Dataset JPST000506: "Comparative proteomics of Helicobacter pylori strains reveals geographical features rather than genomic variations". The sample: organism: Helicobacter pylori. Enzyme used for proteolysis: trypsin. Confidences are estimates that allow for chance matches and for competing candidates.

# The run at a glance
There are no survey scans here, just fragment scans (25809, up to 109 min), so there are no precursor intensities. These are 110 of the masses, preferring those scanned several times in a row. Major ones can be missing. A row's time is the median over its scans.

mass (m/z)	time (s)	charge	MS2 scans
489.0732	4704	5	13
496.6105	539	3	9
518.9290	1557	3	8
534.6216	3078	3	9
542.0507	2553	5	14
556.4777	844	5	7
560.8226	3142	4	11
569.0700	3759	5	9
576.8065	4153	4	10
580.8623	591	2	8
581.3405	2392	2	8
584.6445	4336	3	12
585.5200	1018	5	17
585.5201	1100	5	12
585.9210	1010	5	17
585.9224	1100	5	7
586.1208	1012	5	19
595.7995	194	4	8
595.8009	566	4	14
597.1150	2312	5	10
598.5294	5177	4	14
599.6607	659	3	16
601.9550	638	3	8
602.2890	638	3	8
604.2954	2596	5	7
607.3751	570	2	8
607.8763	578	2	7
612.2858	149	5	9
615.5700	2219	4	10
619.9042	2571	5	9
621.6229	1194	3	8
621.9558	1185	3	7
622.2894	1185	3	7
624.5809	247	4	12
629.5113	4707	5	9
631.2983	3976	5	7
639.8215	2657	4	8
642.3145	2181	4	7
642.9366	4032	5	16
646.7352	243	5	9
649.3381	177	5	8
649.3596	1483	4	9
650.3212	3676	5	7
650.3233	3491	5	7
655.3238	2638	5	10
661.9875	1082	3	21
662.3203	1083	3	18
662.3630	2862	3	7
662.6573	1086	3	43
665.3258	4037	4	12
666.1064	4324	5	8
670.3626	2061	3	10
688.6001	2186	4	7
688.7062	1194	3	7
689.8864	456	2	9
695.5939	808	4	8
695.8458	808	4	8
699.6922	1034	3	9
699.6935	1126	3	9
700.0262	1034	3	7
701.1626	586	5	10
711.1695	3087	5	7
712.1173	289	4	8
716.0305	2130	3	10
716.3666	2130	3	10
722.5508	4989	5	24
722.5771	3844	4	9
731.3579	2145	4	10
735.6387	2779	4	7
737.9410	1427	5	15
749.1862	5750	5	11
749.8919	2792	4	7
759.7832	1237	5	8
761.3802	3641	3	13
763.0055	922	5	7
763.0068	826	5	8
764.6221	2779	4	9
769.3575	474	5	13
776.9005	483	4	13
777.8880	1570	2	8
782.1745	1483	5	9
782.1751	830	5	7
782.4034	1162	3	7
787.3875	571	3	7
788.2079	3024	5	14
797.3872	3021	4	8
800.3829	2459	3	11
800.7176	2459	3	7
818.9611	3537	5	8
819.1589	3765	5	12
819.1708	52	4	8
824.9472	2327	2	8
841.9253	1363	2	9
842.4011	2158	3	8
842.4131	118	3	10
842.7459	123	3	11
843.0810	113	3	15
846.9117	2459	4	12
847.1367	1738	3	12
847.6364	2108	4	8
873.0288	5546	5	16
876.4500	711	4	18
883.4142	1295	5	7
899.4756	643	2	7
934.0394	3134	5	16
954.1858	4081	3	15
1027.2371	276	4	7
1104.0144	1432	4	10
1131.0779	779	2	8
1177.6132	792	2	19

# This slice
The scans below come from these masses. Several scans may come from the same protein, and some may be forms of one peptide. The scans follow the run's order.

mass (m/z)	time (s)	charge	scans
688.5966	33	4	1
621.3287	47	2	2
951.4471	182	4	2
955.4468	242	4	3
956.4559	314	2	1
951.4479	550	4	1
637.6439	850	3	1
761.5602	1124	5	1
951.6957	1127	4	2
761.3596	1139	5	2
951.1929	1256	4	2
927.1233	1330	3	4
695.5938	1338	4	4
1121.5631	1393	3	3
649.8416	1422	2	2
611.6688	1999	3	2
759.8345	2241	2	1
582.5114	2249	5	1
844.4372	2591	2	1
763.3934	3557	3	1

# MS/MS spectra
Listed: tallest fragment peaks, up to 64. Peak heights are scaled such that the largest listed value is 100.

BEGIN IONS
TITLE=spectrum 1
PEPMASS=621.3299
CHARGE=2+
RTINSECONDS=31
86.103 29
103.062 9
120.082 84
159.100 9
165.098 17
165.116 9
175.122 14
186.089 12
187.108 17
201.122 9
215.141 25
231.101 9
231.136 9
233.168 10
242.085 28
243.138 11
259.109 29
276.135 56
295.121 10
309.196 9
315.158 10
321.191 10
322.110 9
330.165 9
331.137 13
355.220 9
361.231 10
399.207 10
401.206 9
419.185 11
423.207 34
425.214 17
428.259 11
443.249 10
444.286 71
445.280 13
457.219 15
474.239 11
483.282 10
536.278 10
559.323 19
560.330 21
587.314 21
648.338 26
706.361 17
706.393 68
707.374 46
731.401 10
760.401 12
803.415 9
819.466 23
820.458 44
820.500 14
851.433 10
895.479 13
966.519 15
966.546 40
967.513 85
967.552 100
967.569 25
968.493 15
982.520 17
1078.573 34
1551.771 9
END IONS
Assignments:
- imm(F), 120.082
- y1, 175.122
- b2-NH3, 259.109
- b2, 276.135
- b3, 423.207
- y4, 444.286
- b4, 536.278
- y5, 559.323
- y6, 706.393
- y7, 819.466
- y8, 966.546
Proposed sequence: FQFLFDVGLR
Probability correct: 0.99
Alternative assignments: none
Source protein: Adhesin (alpB, A0PAR7)

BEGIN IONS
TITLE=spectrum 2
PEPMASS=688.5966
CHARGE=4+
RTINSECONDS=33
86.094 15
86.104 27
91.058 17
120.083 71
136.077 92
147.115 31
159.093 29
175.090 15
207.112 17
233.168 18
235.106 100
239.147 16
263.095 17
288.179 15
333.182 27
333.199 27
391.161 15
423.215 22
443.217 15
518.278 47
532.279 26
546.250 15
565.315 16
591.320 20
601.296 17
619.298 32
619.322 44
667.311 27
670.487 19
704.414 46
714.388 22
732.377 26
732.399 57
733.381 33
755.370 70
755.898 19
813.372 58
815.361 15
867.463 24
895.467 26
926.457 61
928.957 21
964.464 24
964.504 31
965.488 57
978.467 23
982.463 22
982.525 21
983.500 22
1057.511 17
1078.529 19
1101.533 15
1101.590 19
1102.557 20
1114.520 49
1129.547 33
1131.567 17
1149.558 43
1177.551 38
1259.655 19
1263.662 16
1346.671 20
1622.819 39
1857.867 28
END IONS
Assignments:
- imm(L/I), 86.094
- imm(F), 120.083
- imm(Y), 136.077
- y1, 147.115
- imm(W), 159.093
- internal SF-CO, 207.112
- internal SF, 235.106
- b2-NH3, 239.147
- b4, 518.278
- y5, 532.279
- internal PFTEA, 546.250
- a5, 591.320
- b5-H2O, 601.296
- b5, 619.322
- b6-H2O, 714.388
- b6, 732.399
- y13++, 755.370
- a7, 867.463
- b7, 895.467
- y16++, 928.957
- b8-H2O, 964.504
- b8-NH3, 965.488
- b18-H2O++, 1101.533
- b9, 1129.547
- y11, 1259.655
- y12, 1346.671
- y14, 1622.819
Proposed sequence: VRFDTLYSFIYSPRPFTEAGAWK
Probability correct: 0.90
Alternative assignments: none
Source protein: tRNA-2-methylthio-N(6)-dimethylallyladenosine synthase (miaB_2, A0A377IU56)

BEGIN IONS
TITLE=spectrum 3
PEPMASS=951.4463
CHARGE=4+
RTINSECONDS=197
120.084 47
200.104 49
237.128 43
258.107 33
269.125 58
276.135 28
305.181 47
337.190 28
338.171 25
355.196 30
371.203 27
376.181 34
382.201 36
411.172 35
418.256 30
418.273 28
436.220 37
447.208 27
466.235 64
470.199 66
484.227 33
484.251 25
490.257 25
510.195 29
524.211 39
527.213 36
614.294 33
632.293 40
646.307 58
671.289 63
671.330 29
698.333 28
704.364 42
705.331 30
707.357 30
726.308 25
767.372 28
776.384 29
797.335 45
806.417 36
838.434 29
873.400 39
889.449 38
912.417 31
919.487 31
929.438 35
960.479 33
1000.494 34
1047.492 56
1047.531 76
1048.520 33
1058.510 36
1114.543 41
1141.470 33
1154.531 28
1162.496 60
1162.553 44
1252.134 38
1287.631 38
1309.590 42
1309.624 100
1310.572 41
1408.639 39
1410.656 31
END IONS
Assignments:
- imm(F), 120.084
- b2, 200.104
- internal DAA, 258.107
- b3-H2O, 269.125
- internal GAF, 276.135
- y3, 305.181
- b4-H2O, 382.201
- y4, 418.273
- y9-H2O++, 436.220
- internal PSGNGG, 470.199
- b6-H2O, 614.294
- y13-H2O++, 646.307
- b7-H2O, 671.330
- y7, 704.364
- b9, 873.400
- y9, 889.449
- b10-H2O, 912.417
- y10, 960.479
- y20++, 1000.494
- y11, 1047.492
- y22++, 1114.543
- y12, 1162.553
- y25++, 1252.134
- y26++, 1287.631
- y13, 1309.590
- b17-H2O, 1410.656
Proposed sequence: QASITMGPSGNGGAAGAFLDAALAQHVFN(deam)SANAGNDLSAK
Probability correct: 0.90
Alternative assignments: none
Source protein: Adhesin (alpB, A0PAR7)

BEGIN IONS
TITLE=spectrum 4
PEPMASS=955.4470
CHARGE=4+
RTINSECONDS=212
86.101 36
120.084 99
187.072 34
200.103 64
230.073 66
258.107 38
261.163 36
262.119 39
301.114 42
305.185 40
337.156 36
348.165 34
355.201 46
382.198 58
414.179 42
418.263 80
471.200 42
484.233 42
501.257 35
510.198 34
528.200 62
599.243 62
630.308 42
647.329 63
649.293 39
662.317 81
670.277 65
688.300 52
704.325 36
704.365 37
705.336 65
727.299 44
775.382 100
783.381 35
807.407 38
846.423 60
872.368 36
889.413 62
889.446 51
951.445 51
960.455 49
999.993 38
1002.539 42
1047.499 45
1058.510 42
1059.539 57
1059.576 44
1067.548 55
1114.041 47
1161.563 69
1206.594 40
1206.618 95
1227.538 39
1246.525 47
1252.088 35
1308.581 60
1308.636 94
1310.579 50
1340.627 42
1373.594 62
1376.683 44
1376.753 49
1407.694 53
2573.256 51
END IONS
Assignments:
- b2, 200.103
- internal GN(deam)G, 230.073
- internal DAA, 258.107
- internal N(deam)GGA, 301.114
- y3, 305.185
- b4-H2O, 382.198
- y4, 418.263
- b5-NH3, 484.233
- b5, 501.257
- y6-NH3, 630.308
- y6, 647.329
- b7-NH3, 688.300
- y7, 704.365
- b7, 705.336
- y8, 775.382
- b9-NH3, 872.368
- b9, 889.413
- y9, 889.446
- y10, 960.455
- y20++, 999.993
- y11, 1047.499
- y22++, 1114.041
- y12, 1161.563
- b14, 1246.525
- y13, 1308.636
- b16-CH4SO, 1310.579
- y14, 1407.694
- y26, 2573.256
Proposed sequence: QASITM(ox)GPSGN(deam)GGAAGAFLDAALAQHVFNSANAGNDLSAK
Probability correct: 0.45
Alternative assignments: QASITM(ox)GPSGNGGAAGAFLDAALAQHVFNSANAGNDLSAK via the M+1 peak (confidence 0.10)
Either deamidation, or the instrument picked a heavier isotope.
Source protein: Adhesin (alpB, A0PAR7), if the peptide is right

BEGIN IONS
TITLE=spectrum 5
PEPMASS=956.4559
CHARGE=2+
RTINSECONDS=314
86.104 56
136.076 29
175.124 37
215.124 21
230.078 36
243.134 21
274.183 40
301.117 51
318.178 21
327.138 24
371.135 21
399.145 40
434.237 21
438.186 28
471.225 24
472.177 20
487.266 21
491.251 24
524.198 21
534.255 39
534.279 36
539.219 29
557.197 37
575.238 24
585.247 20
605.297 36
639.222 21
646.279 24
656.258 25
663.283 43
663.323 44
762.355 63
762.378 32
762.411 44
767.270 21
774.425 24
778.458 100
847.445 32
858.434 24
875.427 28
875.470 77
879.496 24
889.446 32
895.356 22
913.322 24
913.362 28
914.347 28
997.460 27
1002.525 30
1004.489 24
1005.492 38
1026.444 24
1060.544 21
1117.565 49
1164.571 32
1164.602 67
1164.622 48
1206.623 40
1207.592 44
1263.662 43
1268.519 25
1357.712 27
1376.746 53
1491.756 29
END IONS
Assignments:
- b2, 230.078
- b3, 301.117
- y3, 434.237
- y6-NH3, 646.279
- y6, 663.323
- y8, 847.445
- y11, 1060.544
- y12, 1207.592
Proposed sequence: DNASFGIFGGVAIGGN(deam)TWK
Probability correct: 0.60
Alternative assignments: DNASFGIFGGVAIGGNTWK via the M+1 peak (confidence 0.05)
Either deamidation, or the instrument picked a heavier isotope.
Source protein: Hop family outer membrane protein HopE (hopE, A0A0L0Q522), if the peptide is right

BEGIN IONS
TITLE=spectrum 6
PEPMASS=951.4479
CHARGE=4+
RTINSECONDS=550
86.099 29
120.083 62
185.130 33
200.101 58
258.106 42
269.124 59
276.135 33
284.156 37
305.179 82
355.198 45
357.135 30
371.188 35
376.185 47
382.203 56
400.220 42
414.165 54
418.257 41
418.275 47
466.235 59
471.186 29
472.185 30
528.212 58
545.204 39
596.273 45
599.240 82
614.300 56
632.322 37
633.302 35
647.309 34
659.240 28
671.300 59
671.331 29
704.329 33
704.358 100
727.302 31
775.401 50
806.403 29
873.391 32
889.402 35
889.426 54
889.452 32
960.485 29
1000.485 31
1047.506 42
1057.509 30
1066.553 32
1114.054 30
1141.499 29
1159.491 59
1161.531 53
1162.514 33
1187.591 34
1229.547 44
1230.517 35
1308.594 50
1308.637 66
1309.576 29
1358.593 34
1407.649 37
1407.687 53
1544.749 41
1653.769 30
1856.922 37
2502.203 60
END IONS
The same precursor as scan 3, but 6 min later. A modification may sit on another residue here, which would move the fragments between the two sites. Shared peaks include that scan's b2, y3, y7, y10 and y11.
Assignments:
- imm(L/I), 86.099
- imm(F), 120.083
- internal AL, 185.130
- b2, 200.101
- internal DAA, 258.106
- b3-H2O, 269.124
- internal GAF, 276.135
- y3, 305.179
- internal LDAA, 371.188
- internal FLD, 376.185
- b4-H2O, 382.203
- b4, 400.220
- b6-H2O, 614.300
- b7-H2O, 671.331
- y7, 704.358
- y8, 775.401
- y9, 889.426
- y10, 960.485
- y11, 1047.506
- y21++, 1057.509
- y22++, 1114.054
- b13-H2O, 1141.499
- b13, 1159.491
- y12, 1161.531
- y23++, 1187.591
- b14, 1230.517
- y13, 1308.637
- b16, 1358.593
- y14, 1407.687
- y15, 1544.749
- y18, 1856.922
- y25, 2502.203
Proposed sequence: QASITMGPSGN(deam)GGAAGAFLDAALAQHVFNSANAGNDLSAK
Probability correct: 0.75
Alternative assignments: QASITMGPSGNGGAAGAFLDAALAQHVFNSANAGNDLSAK via the M+1 peak (confidence 0.05)
Either deamidation, or the instrument picked a heavier isotope.
Source protein: Adhesin (alpB, A0PAR7), if the peptide is right

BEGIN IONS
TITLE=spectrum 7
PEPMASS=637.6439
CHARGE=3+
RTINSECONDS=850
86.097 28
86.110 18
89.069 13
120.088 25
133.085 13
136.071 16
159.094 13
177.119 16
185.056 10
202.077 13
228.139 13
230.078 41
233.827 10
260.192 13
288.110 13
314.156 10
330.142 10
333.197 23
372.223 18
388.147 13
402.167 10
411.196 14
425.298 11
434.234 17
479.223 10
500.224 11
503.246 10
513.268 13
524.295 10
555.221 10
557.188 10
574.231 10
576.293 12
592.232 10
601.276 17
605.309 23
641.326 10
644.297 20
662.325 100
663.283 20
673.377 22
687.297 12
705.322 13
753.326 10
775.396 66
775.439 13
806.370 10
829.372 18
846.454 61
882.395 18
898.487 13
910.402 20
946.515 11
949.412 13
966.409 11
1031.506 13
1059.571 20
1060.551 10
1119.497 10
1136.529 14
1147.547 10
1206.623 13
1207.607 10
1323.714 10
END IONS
Assignments:
- imm(L/I), 86.097
- imm(W), 159.094
- b2, 230.078
- internal GGNT, 330.142
- y2, 333.197
- b4, 388.147
- y3, 434.234
- b6-H2O, 574.231
- b6, 592.232
- y5, 605.309
- y6, 662.325
- b7-H2O, 687.297
- b7, 705.322
- y7, 775.396
- y8, 846.454
- b10-NH3, 949.412
- y11, 1059.571
- b12-NH3, 1119.497
- b12, 1136.529
- y12, 1206.623
Proposed sequence: DNASFGIFGGVAIGGNTWK
Probability correct: 0.99
Alternative assignments: none
Source protein: Hop family outer membrane protein HopE (hopE, A0A0L0Q522)

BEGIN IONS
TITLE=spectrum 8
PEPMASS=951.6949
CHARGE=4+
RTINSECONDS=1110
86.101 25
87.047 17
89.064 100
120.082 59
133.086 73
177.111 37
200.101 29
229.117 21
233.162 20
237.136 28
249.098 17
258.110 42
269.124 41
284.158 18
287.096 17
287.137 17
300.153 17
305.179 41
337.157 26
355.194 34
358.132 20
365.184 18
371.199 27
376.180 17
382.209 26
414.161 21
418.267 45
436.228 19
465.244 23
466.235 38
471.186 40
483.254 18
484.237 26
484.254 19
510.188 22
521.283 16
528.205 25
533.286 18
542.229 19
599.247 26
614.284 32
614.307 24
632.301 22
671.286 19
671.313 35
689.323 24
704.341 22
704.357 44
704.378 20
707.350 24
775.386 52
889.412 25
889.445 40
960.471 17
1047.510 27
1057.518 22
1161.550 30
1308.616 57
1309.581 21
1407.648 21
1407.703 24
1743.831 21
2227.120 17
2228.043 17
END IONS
Assignments:
- imm(F), 120.082
- b2, 200.101
- internal DAA, 258.110
- b3-H2O, 269.124
- internal GND, 287.096
- b3, 287.137
- internal LDA, 300.153
- y3, 305.179
- y4, 418.267
- internal AQHV, 436.228
- y5, 533.286
- y14++, 704.341
- y7, 704.357
- y8, 775.386
- y9, 889.445
- y10, 960.471
- y11, 1047.510
- y21++, 1057.518
- y12, 1161.550
- y13, 1308.616
- y14, 1407.703
- y17, 1743.831
- y22, 2227.120
Proposed sequence: QASVTM(ox)GPSGNGGAAGAFLDAALAQHVFNSANAGNDLSAK
Probability correct: 0.90
Alternative assignments: none
Source protein: a variant or close relative of Adhesin (alpB, A0PAR7)

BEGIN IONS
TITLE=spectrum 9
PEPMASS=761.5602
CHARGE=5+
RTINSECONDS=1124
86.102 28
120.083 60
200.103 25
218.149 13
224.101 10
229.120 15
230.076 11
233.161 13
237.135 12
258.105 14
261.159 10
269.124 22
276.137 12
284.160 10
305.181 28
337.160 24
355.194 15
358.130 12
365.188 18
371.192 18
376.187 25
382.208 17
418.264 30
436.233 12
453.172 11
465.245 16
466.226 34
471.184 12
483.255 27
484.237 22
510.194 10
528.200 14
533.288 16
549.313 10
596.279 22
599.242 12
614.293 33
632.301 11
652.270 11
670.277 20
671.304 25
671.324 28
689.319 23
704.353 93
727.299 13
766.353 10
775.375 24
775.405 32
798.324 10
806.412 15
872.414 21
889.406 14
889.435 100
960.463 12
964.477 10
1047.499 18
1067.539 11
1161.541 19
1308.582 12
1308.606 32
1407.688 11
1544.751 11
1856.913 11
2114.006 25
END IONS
Same neutral mass as scan 8, in a different charge state and at about the same time. Shared peaks include scan 8's y5, y7, y9, y10, y11, y12, y13 and y14.
Assignments:
- imm(F), 120.083
- b2, 200.103
- y2, 218.149
- internal ND, 230.076
- internal FL-CO, 233.161
- internal HV, 237.135
- internal DAA, 258.105
- internal FL, 261.159
- b3-H2O, 269.124
- y3, 305.181
- internal AQH, 337.160
- internal AGND, 358.130
- internal QHV, 365.188
- internal LDAA, 371.192
- internal FLD, 376.187
- y4, 418.264
- y5, 533.288
- y7, 704.353
- y8, 775.405
- y17++, 872.414
- y9, 889.435
- y10, 960.463
- y19++, 964.477
- y11, 1047.499
- y12, 1161.541
- y13, 1308.606
- y14, 1407.688
- y15, 1544.751
- y18, 1856.913
- y21, 2114.006
Proposed sequence: QASVTM(ox)GPSGNGGAAGAFLDAALAQHVFNSANAGNDLSAK
Probability correct: 0.90
Alternative assignments: none
Source protein: a variant or close relative of Adhesin (alpB, A0PAR7)

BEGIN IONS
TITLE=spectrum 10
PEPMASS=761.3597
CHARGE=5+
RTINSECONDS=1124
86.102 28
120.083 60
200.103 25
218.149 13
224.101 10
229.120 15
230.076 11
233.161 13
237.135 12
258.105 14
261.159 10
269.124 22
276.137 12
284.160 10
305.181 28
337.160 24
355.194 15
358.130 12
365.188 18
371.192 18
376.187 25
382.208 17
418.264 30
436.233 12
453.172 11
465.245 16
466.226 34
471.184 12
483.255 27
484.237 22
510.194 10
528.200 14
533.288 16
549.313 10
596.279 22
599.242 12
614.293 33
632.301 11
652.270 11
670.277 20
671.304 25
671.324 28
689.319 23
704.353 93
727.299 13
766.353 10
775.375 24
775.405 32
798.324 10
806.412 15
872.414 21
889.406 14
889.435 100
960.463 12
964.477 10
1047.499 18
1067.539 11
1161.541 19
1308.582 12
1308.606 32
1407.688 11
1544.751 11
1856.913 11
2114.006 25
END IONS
Same neutral mass as scan 3, in a different charge state, but 15 min later. A modification may sit on another residue here, which would move the fragments between the two sites. The peaks in common include that scan's b2, y3, y4, y7, y9, y10 and y11.
Assignments:
- imm(F), 120.083
- b2, 200.103
- y2, 218.149
- internal ND, 230.076
- internal FL-CO, 233.161
- internal HV, 237.135
- internal DAA, 258.105
- internal FL, 261.159
- b3-H2O, 269.124
- y3, 305.181
- internal AQH, 337.160
- internal AGND, 358.130
- internal QHV, 365.188
- internal LDAA, 371.192
- internal FLD, 376.187
- b4-H2O, 382.208
- y4, 418.264
- internal PSGN(deam)GG, 471.184
- b5-H2O, 483.255
- b5-NH3, 484.237
- y5, 533.288
- b6-H2O, 614.293
- b6, 632.301
- b7-H2O, 671.324
- b7, 689.319
- y7, 704.353
- y8, 775.375
- y17++, 872.414
- y9, 889.435
- y10, 960.463
- y19++, 964.477
- y11, 1047.499
- y12, 1161.541
- y13, 1308.606
- y14, 1407.688
- y15, 1544.751
- y18, 1856.913
- y21, 2114.006
Proposed sequence: QASITMGPSGN(deam)GGAAGAFLDAALAQHVFNSANAGNDLSAK
Probability correct: 0.80
Alternative assignments: QASITMGPSGNGGAAGAFLDAALAQHVFNSANAGNDLSAK via the M+1 peak (confidence 0.10)
Either deamidation, or the instrument picked a heavier isotope.
Source protein: Adhesin (alpB, A0PAR7)

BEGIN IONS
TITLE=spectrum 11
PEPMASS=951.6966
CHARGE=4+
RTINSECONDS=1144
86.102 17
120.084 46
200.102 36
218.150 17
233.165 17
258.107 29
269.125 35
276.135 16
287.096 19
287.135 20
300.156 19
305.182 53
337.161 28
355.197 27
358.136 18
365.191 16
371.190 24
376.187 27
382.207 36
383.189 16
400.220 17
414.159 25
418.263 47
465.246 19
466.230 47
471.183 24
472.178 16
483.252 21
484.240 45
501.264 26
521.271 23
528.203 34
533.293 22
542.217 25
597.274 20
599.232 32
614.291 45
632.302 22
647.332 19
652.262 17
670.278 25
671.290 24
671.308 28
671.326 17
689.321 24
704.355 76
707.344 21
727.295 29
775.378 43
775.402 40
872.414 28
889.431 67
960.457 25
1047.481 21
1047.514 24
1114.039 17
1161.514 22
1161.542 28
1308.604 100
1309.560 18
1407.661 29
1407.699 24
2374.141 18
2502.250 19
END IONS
The same precursor as scan 8. Recurring here: scan 8's y7, y8, y9, y10, y11, y12, y13 and y14.
Assignments:
- b2, 200.102
- y2, 218.150
- internal DAA, 258.107
- b3-H2O, 269.125
- internal GAF, 276.135
- internal GND, 287.096
- b3, 287.135
- internal LDA, 300.156
- y3, 305.182
- internal AQH, 337.161
- internal AGND, 358.136
- internal QHV, 365.191
- internal LDAA, 371.190
- internal FLD, 376.187
- y4, 418.263
- y5, 533.293
- y6, 647.332
- y7, 704.355
- y8, 775.402
- y17++, 872.414
- y9, 889.431
- y10, 960.457
- y11, 1047.514
- y22++, 1114.039
- y12, 1161.542
- y13, 1308.604
- y14, 1407.699
- y23, 2374.141
- y25, 2502.250
Proposed sequence: QASVTM(ox)GPSGNGGAAGAFLDAALAQHVFNSANAGNDLSAK
Probability correct: 0.90
Alternative assignments: none
Source protein: a variant or close relative of Adhesin (alpB, A0PAR7)

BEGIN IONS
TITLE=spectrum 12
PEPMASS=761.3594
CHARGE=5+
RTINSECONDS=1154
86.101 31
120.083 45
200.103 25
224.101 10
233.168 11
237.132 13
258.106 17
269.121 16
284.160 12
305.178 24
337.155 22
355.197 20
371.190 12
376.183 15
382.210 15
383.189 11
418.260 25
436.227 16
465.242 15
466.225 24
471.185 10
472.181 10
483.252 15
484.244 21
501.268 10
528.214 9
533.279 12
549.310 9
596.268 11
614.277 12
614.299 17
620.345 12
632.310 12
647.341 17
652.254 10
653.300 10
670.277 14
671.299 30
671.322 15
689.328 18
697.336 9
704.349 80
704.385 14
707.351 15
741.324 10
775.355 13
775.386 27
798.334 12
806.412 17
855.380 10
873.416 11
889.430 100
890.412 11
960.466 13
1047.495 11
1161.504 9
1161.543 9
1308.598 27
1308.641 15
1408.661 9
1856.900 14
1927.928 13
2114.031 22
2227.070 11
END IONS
The same neutral mass as scan 3, in a different charge state, but 16 min later. A modification may sit on another residue here, which would move the fragments between the two sites. Shared peaks include scan 3's b2, b9, y3, y7, y9, y10 and y11.
Assignments:
- imm(F), 120.083
- b2, 200.103
- internal HV, 237.132
- internal DAA, 258.106
- b3-H2O, 269.121
- y3, 305.178
- internal LDAA, 371.190
- internal FLD, 376.183
- b4-H2O, 382.210
- b4-NH3, 383.189
- y4, 418.260
- internal AQHV, 436.227
- b5-H2O, 483.252
- b5-NH3, 484.244
- b5, 501.268
- y5, 533.279
- b6-H2O, 614.299
- b6, 632.310
- y6, 647.341
- b7-H2O, 671.322
- b7, 689.328
- y7, 704.349
- y8, 775.386
- b9-H2O, 855.380
- b9, 873.416
- y9, 889.430
- y10, 960.466
- y11, 1047.495
- y12, 1161.543
- y13, 1308.598
- y18, 1856.900
- y19, 1927.928
- y21, 2114.031
- y22, 2227.070
Proposed sequence: QASITMGPSGN(deam)GGAAGAFLDAALAQHVFNSANAGNDLSAK
Probability correct: 0.80
Alternative assignments: QASITMGPSGNGGAAGAFLDAALAQHVFNSANAGNDLSAK via the M+1 peak (confidence 0.05)
Either deamidation, or the instrument picked a heavier isotope.
Source protein: Adhesin (alpB, A0PAR7)

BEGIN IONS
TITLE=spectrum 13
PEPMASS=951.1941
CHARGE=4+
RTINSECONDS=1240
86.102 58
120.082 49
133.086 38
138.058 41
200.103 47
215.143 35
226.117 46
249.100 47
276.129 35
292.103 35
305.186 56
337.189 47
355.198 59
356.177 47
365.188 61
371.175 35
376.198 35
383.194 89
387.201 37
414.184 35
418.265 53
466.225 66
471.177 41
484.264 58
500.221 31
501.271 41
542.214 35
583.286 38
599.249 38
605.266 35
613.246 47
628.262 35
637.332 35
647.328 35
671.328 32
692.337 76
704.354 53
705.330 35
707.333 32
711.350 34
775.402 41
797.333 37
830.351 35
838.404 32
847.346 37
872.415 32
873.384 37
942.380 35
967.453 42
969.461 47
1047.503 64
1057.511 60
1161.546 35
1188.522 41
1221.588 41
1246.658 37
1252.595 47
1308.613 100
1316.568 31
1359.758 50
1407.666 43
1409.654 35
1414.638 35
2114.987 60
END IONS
Against scan 3, this peptide measures about 1.01 Da lighter. The peaks in common include that scan's b2, y3, y4, y7 and y11. Shifted by that mass: scan 3's y12 to 1161.546.
Assignments:
- imm(F), 120.082
- b2, 200.103
- y3, 305.186
- b4-NH3, 383.194
- y4, 418.265
- b5, 501.271
- y6, 647.328
- b7-H2O, 671.328
- y7, 704.354
- y8, 775.402
- y17++, 872.415
- y11, 1047.503
- y21++, 1057.511
- y12, 1161.546
- y13, 1308.613
- y14, 1407.666
Proposed sequence: QASITMGPSGNGGAAGAFLDAALAQHVFNSANAGNDLSAK
Probability correct: 0.90
Alternative assignments: none
Source protein: Adhesin (alpB, A0PAR7)

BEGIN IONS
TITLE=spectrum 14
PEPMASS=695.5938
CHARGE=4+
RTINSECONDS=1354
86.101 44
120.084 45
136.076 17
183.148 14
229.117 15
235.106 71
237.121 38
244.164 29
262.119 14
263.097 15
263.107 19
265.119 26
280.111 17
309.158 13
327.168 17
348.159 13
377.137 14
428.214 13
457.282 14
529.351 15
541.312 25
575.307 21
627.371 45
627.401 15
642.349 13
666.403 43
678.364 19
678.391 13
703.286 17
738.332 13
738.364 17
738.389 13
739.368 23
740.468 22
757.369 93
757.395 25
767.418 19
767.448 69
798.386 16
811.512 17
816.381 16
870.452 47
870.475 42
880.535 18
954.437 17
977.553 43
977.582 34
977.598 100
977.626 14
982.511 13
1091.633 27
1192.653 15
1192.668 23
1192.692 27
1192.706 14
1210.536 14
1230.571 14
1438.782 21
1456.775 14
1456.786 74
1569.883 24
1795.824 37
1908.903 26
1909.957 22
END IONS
Assignments:
- imm(F), 120.084
- imm(Y), 136.076
- a2, 235.106
- b2, 263.107
- internal PTQ, 327.168
- y4, 529.351
- y5, 666.403
- y11++, 678.364
- y6, 767.448
- b7-H2O, 798.386
- b7, 816.381
- y7, 880.535
- y8, 977.582
- y16++, 982.511
- y9, 1091.633
- y10, 1192.668
- b10, 1210.536
- y12-H2O, 1438.782
- y12, 1456.786
- y13, 1569.883
Proposed sequence: DFNPTQLSC(cam)FITYTNPITHQIIR
Probability correct: 0.99
Alternative assignments: none
Source protein: tRNA uridine 5-carboxymethylaminomethyl modification enzyme MnmG (mnmG, A0A7K1NYV0)

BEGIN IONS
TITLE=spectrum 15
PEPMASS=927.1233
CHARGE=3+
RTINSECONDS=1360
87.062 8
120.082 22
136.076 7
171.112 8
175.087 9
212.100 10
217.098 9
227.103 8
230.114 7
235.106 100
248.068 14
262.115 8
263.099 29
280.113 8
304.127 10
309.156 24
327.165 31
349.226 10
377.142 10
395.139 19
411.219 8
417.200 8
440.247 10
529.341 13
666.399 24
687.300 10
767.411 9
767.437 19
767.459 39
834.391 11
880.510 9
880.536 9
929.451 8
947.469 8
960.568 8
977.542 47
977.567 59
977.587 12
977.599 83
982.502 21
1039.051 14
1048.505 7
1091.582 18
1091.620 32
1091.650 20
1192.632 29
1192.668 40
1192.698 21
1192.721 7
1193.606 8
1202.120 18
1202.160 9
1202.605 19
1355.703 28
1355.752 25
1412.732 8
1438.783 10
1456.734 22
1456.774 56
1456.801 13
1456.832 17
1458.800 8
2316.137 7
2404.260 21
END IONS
Same neutral mass as scan 14, at another charge and at about the same time. Recurring here: scan 14's y5, y6, y7, y8, y9, y10, y12 and y16++.
Assignments:
- imm(F), 120.082
- imm(Y), 136.076
- a2, 235.106
- b2, 263.099
- internal PTQ-H2O, 309.156
- internal PTQ, 327.165
- b3, 377.142
- internal SC(cam)F, 395.139
- internal PTQL, 440.247
- y4, 529.341
- y5, 666.399
- y6, 767.459
- y7, 880.536
- y8-NH3, 960.568
- y8, 977.587
- y16++, 982.502
- y17++, 1039.051
- y9, 1091.620
- y10, 1192.668
- y20-NH3++, 1193.606
- y20++, 1202.120
- y11, 1355.752
- y12-H2O, 1438.783
- y12, 1456.801
Proposed sequence: DFNPTQLSC(cam)FITYTNPITHQIIR
Probability correct: 0.99
Alternative assignments: none
Source protein: tRNA uridine 5-carboxymethylaminomethyl modification enzyme MnmG (mnmG, A0A7K1NYV0)

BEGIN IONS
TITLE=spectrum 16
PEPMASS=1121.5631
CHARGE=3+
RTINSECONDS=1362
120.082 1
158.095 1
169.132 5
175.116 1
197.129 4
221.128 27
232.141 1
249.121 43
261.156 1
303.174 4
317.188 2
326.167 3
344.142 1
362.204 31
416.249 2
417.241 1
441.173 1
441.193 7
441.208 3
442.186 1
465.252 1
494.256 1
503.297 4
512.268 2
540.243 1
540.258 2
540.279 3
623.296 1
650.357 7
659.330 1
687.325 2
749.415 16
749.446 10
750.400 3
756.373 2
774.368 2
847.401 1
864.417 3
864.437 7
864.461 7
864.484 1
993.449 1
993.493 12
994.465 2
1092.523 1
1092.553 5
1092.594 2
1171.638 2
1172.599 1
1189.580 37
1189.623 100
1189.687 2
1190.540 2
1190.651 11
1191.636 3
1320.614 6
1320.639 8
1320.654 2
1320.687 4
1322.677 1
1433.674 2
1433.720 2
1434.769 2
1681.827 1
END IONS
Assignments: none made
Proposed sequence: unassigned

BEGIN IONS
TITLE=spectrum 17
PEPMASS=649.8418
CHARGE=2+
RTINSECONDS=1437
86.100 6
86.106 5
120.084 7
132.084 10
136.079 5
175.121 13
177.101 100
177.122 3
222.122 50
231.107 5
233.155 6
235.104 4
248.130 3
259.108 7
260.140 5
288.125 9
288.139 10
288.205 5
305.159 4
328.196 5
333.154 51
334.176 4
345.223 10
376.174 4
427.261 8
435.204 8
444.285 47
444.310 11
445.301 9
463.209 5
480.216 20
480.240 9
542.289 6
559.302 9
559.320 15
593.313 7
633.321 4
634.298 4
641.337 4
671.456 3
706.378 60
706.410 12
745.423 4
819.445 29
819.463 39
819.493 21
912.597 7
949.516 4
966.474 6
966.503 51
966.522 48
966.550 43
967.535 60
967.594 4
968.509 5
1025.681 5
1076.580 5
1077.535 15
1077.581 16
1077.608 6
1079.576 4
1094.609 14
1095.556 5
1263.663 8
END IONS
Relative to scan 1, the neutral mass is about 57.02 Da heavier. Recurring here: that scan's y1, y4, y5, y6, y7 and y8. Moved by the same mass: scan 1's b2 to 333.154, b4 to 593.313.
Assignments:
- imm(F), 120.084
- y1, 175.121
- a1, 177.101
- y2, 288.205
- a2, 305.159
- y3-NH3, 328.196
- b2, 333.154
- y3, 345.223
- y4-NH3, 427.261
- y4, 444.285
- b3, 480.216
- y5-NH3, 542.289
- y5, 559.320
- b4, 593.313
- precursor-NH3++, 641.337
- y6, 706.378
- y7, 819.463
- y8-NH3, 949.516
- y8, 966.550
- y9-H2O, 1076.580
- y9-NH3, 1077.581
- y9, 1094.609
Proposed sequence: (cam)-FQFLFDVGLR
Probability correct: 0.90
Alternative assignments: none
Source protein: Adhesin (alpB, A0PAR7)

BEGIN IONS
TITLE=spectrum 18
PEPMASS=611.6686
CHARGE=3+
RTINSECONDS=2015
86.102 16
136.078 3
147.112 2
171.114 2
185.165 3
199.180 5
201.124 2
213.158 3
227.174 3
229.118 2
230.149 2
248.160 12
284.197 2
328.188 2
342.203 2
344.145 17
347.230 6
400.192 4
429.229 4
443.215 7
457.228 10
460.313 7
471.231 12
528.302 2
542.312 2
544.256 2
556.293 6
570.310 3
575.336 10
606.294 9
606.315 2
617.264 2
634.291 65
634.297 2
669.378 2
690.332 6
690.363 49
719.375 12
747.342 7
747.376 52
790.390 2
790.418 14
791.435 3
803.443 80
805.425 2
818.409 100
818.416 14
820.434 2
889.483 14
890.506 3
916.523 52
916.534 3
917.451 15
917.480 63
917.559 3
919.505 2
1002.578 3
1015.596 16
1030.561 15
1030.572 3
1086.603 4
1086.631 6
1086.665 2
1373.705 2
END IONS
Assignments:
- b2++, 136.078
- y1, 147.112
- y2-H2O, 230.149
- y2, 248.160
- internal LID, 342.203
- internal IDD, 344.145
- b3, 400.192
- internal LIDD, 457.228
- b4, 471.231
- a5, 606.294
- b5-NH3, 617.264
- b5, 634.291
- a6, 719.375
- b6, 747.376
- y10, 1086.631
Proposed sequence: RNEAYIGVLIDDLITK
Probability correct: 0.50
Alternative assignments: RNEAYIGLVIDDLITK (confidence 0.35)
These differ by one swap of neighbours.
Source protein: a variant or close relative of tRNA uridine 5-carboxymethylaminomethyl modification enzyme MnmG (mnmG, A0A7K1NYV0), if the peptide is right

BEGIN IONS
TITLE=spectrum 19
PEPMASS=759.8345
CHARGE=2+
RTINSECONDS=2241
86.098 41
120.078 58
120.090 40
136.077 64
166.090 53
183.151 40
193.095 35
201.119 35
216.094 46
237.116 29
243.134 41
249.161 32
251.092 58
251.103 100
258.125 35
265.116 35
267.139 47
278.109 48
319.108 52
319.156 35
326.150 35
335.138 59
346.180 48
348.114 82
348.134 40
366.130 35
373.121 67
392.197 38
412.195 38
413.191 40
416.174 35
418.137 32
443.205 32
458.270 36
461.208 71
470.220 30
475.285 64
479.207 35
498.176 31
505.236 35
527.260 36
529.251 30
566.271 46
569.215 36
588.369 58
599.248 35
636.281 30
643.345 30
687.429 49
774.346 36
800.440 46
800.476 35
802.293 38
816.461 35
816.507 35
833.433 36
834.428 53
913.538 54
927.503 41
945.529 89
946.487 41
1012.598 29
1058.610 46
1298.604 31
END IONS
Assignments:
- imm(L/I), 86.098
- imm(F), 120.078
- imm(Y), 136.077
- a2, 251.103
- b3-H2O, 348.114
- b3, 366.130
- b4-H2O, 461.208
- b4, 479.207
Proposed sequence: DYSLYLGYNYTF
Probability correct: 0.60
Alternative assignments: none
Source protein: Hop family outer membrane protein HopE (hopE, A0A0L0Q522), if the peptide is right

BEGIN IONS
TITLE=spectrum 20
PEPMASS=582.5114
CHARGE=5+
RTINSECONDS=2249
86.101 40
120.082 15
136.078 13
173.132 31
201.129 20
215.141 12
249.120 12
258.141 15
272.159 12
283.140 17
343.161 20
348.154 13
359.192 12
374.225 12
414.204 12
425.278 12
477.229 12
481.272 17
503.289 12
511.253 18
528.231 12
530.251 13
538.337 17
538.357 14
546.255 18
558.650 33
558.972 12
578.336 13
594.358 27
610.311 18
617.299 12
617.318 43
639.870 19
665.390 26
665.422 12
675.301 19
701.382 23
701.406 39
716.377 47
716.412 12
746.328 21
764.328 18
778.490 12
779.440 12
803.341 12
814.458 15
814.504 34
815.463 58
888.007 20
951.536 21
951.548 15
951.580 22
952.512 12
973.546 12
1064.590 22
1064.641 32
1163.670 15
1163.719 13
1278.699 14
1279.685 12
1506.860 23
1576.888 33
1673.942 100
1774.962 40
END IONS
Assignments:
- imm(F), 120.082
- imm(Y), 136.078
- internal ISG, 258.141
- internal GIT, 272.159
- internal PAN, 283.140
- internal NLD, 343.161
- internal FEA, 348.154
- internal SGIT, 359.192
- b4, 477.229
- b5-H2O, 530.251
- y4, 538.337
- y14+++, 558.650
- b6-H2O, 617.299
- y10++, 639.870
- y5, 701.406
- b7-H2O, 746.328
- y6, 814.504
- y15++, 888.007
- y7, 951.548
- y19-NH3++, 1064.590
- y8, 1064.641
- y9, 1163.719
- y13, 1576.888
- y14, 1673.942
- y15, 1774.962
Proposed sequence: SLFEASEISGITPANLDVLHLYIHLR
Probability correct: 0.90
Alternative assignments: none
Source protein: tRNA uridine 5-carboxymethylaminomethyl modification enzyme MnmG (mnmG, A0A7K1NYV0)

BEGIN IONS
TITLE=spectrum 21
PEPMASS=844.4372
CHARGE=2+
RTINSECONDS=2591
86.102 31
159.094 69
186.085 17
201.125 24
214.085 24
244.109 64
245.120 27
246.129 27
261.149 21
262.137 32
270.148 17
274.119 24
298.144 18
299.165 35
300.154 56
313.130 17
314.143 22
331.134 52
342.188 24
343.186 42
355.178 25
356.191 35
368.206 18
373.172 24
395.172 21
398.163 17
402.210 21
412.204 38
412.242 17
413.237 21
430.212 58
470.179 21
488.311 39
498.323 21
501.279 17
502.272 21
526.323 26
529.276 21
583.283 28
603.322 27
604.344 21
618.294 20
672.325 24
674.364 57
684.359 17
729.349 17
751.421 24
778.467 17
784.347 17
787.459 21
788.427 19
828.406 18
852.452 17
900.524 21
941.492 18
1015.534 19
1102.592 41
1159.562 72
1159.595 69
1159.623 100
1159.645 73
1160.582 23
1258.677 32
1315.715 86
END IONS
Assignments:
- imm(W), 159.094
- y2, 262.137
- internal LAD, 300.154
- b3-H2O, 355.178
- internal GSDL, 373.172
- a4, 402.210
- b4-H2O, 412.204
- internal DLLA, 413.237
- b4, 430.212
- y4, 488.311
- a5, 501.279
- b5, 529.276
- y6, 674.364
- y7, 787.459
- y8, 900.524
- y10, 1102.592
- y11, 1159.623
- y12, 1258.677
- y13, 1315.715
Proposed sequence: VSWGVGSDLLADIIDK
Probability correct: 0.99
Alternative assignments: none
Source protein: Hop family outer membrane protein HopE (hopE, A0A0L0Q522)

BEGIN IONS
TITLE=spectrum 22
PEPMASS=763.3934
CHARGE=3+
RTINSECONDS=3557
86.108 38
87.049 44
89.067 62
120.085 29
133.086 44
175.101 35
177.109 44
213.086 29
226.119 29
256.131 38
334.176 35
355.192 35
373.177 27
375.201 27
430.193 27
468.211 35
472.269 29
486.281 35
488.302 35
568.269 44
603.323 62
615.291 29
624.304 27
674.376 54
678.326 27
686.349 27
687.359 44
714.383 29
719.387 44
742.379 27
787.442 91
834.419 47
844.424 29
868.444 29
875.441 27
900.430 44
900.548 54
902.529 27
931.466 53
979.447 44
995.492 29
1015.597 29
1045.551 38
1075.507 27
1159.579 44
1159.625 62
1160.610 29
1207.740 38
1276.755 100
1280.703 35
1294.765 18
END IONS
Compared with scan 21, the neutral mass is about 600.30 Da heavier. Shared peaks include that scan's y4, y6, y7 and y11.
Assignments:
- y4, 488.302
- y5, 603.323
- y6, 674.376
- y14-H2O++, 742.379
- y7, 787.442
- y8, 900.548
- y11, 1159.625
Proposed sequence: IQLDMVSWGVGSDLLADIIDK
Probability correct: 0.90
Alternative assignments: none
Source protein: Hop family outer membrane protein HopE (hopE, A0A0L0Q522)

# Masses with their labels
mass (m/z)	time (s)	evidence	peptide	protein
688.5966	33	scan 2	VRFDTLYSFIYSPRPFTEAGAWK	tRNA-2-methylthio-N(6)-dimethylallyladenosine synthase (A0A377IU56)
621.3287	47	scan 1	FQFLFDVGLR	alpB
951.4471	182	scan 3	QASITMGPSGNGGAAGAFLDAALAQHVFN(deam)SANAGNDLSAK	alpB
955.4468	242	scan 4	QASITM(ox)GPSGN(deam)GGAAGAFLDAALAQHVFNSANAGNDLSAK (only a guess)	alpB, if the peptide is right
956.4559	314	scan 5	DNASFGIFGGVAIGGN(deam)TWK (uncertain)	hopE, if the peptide is right
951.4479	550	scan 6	QASITMGPSGN(deam)GGAAGAFLDAALAQHVFNSANAGNDLSAK (uncertain)	alpB, if the peptide is right
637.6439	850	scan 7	DNASFGIFGGVAIGGNTWK	hopE
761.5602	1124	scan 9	QASVTM(ox)GPSGNGGAAGAFLDAALAQHVFNSANAGNDLSAK	a variant or close relative of alpB
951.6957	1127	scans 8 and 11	QASVTM(ox)GPSGNGGAAGAFLDAALAQHVFNSANAGNDLSAK	a variant or close relative of alpB
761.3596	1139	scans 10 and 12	QASITMGPSGN(deam)GGAAGAFLDAALAQHVFNSANAGNDLSAK (uncertain)	alpB
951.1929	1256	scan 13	QASITMGPSGNGGAAGAFLDAALAQHVFNSANAGNDLSAK	alpB
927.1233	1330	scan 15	DFNPTQLSC(cam)FITYTNPITHQIIR	mnmG
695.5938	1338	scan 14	DFNPTQLSC(cam)FITYTNPITHQIIR	mnmG
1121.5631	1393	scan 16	no label	-
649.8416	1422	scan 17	(cam)-FQFLFDVGLR	alpB
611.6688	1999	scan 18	RNEAYIGVLIDDLITK (uncertain)	a variant or close relative of mnmG, if the peptide is right
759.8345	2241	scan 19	DYSLYLGYNYTF (uncertain)	hopE, if the peptide is right
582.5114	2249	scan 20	SLFEASEISGITPANLDVLHLYIHLR	mnmG
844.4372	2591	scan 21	VSWGVGSDLLADIIDK	hopE
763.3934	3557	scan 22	IQLDMVSWGVGSDLLADIIDK	hopE

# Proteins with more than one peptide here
- Scans 1, 3, 8, 9, 10, 11, 12, 13 and 17: 3 peptides of Adhesin (alpB, A0PAR7) or of its close relatives. Scans 4 and 6 may belong here too.
- Scans 7, 21 and 22: 3 peptides of Hop family outer membrane protein HopE (hopE, A0A0L0Q522). These scans cover residues 135-174 of its 273 residues. Scans 5 and 19 may belong here too.
- Scans 14, 15 and 20: 2 peptides of tRNA uridine 5-carboxymethylaminomethyl modification enzyme MnmG (mnmG, A0A7K1NYV0). These scans cover residues 231-253 and 593-618 of its 621 residues. Scan 18 may belong here too.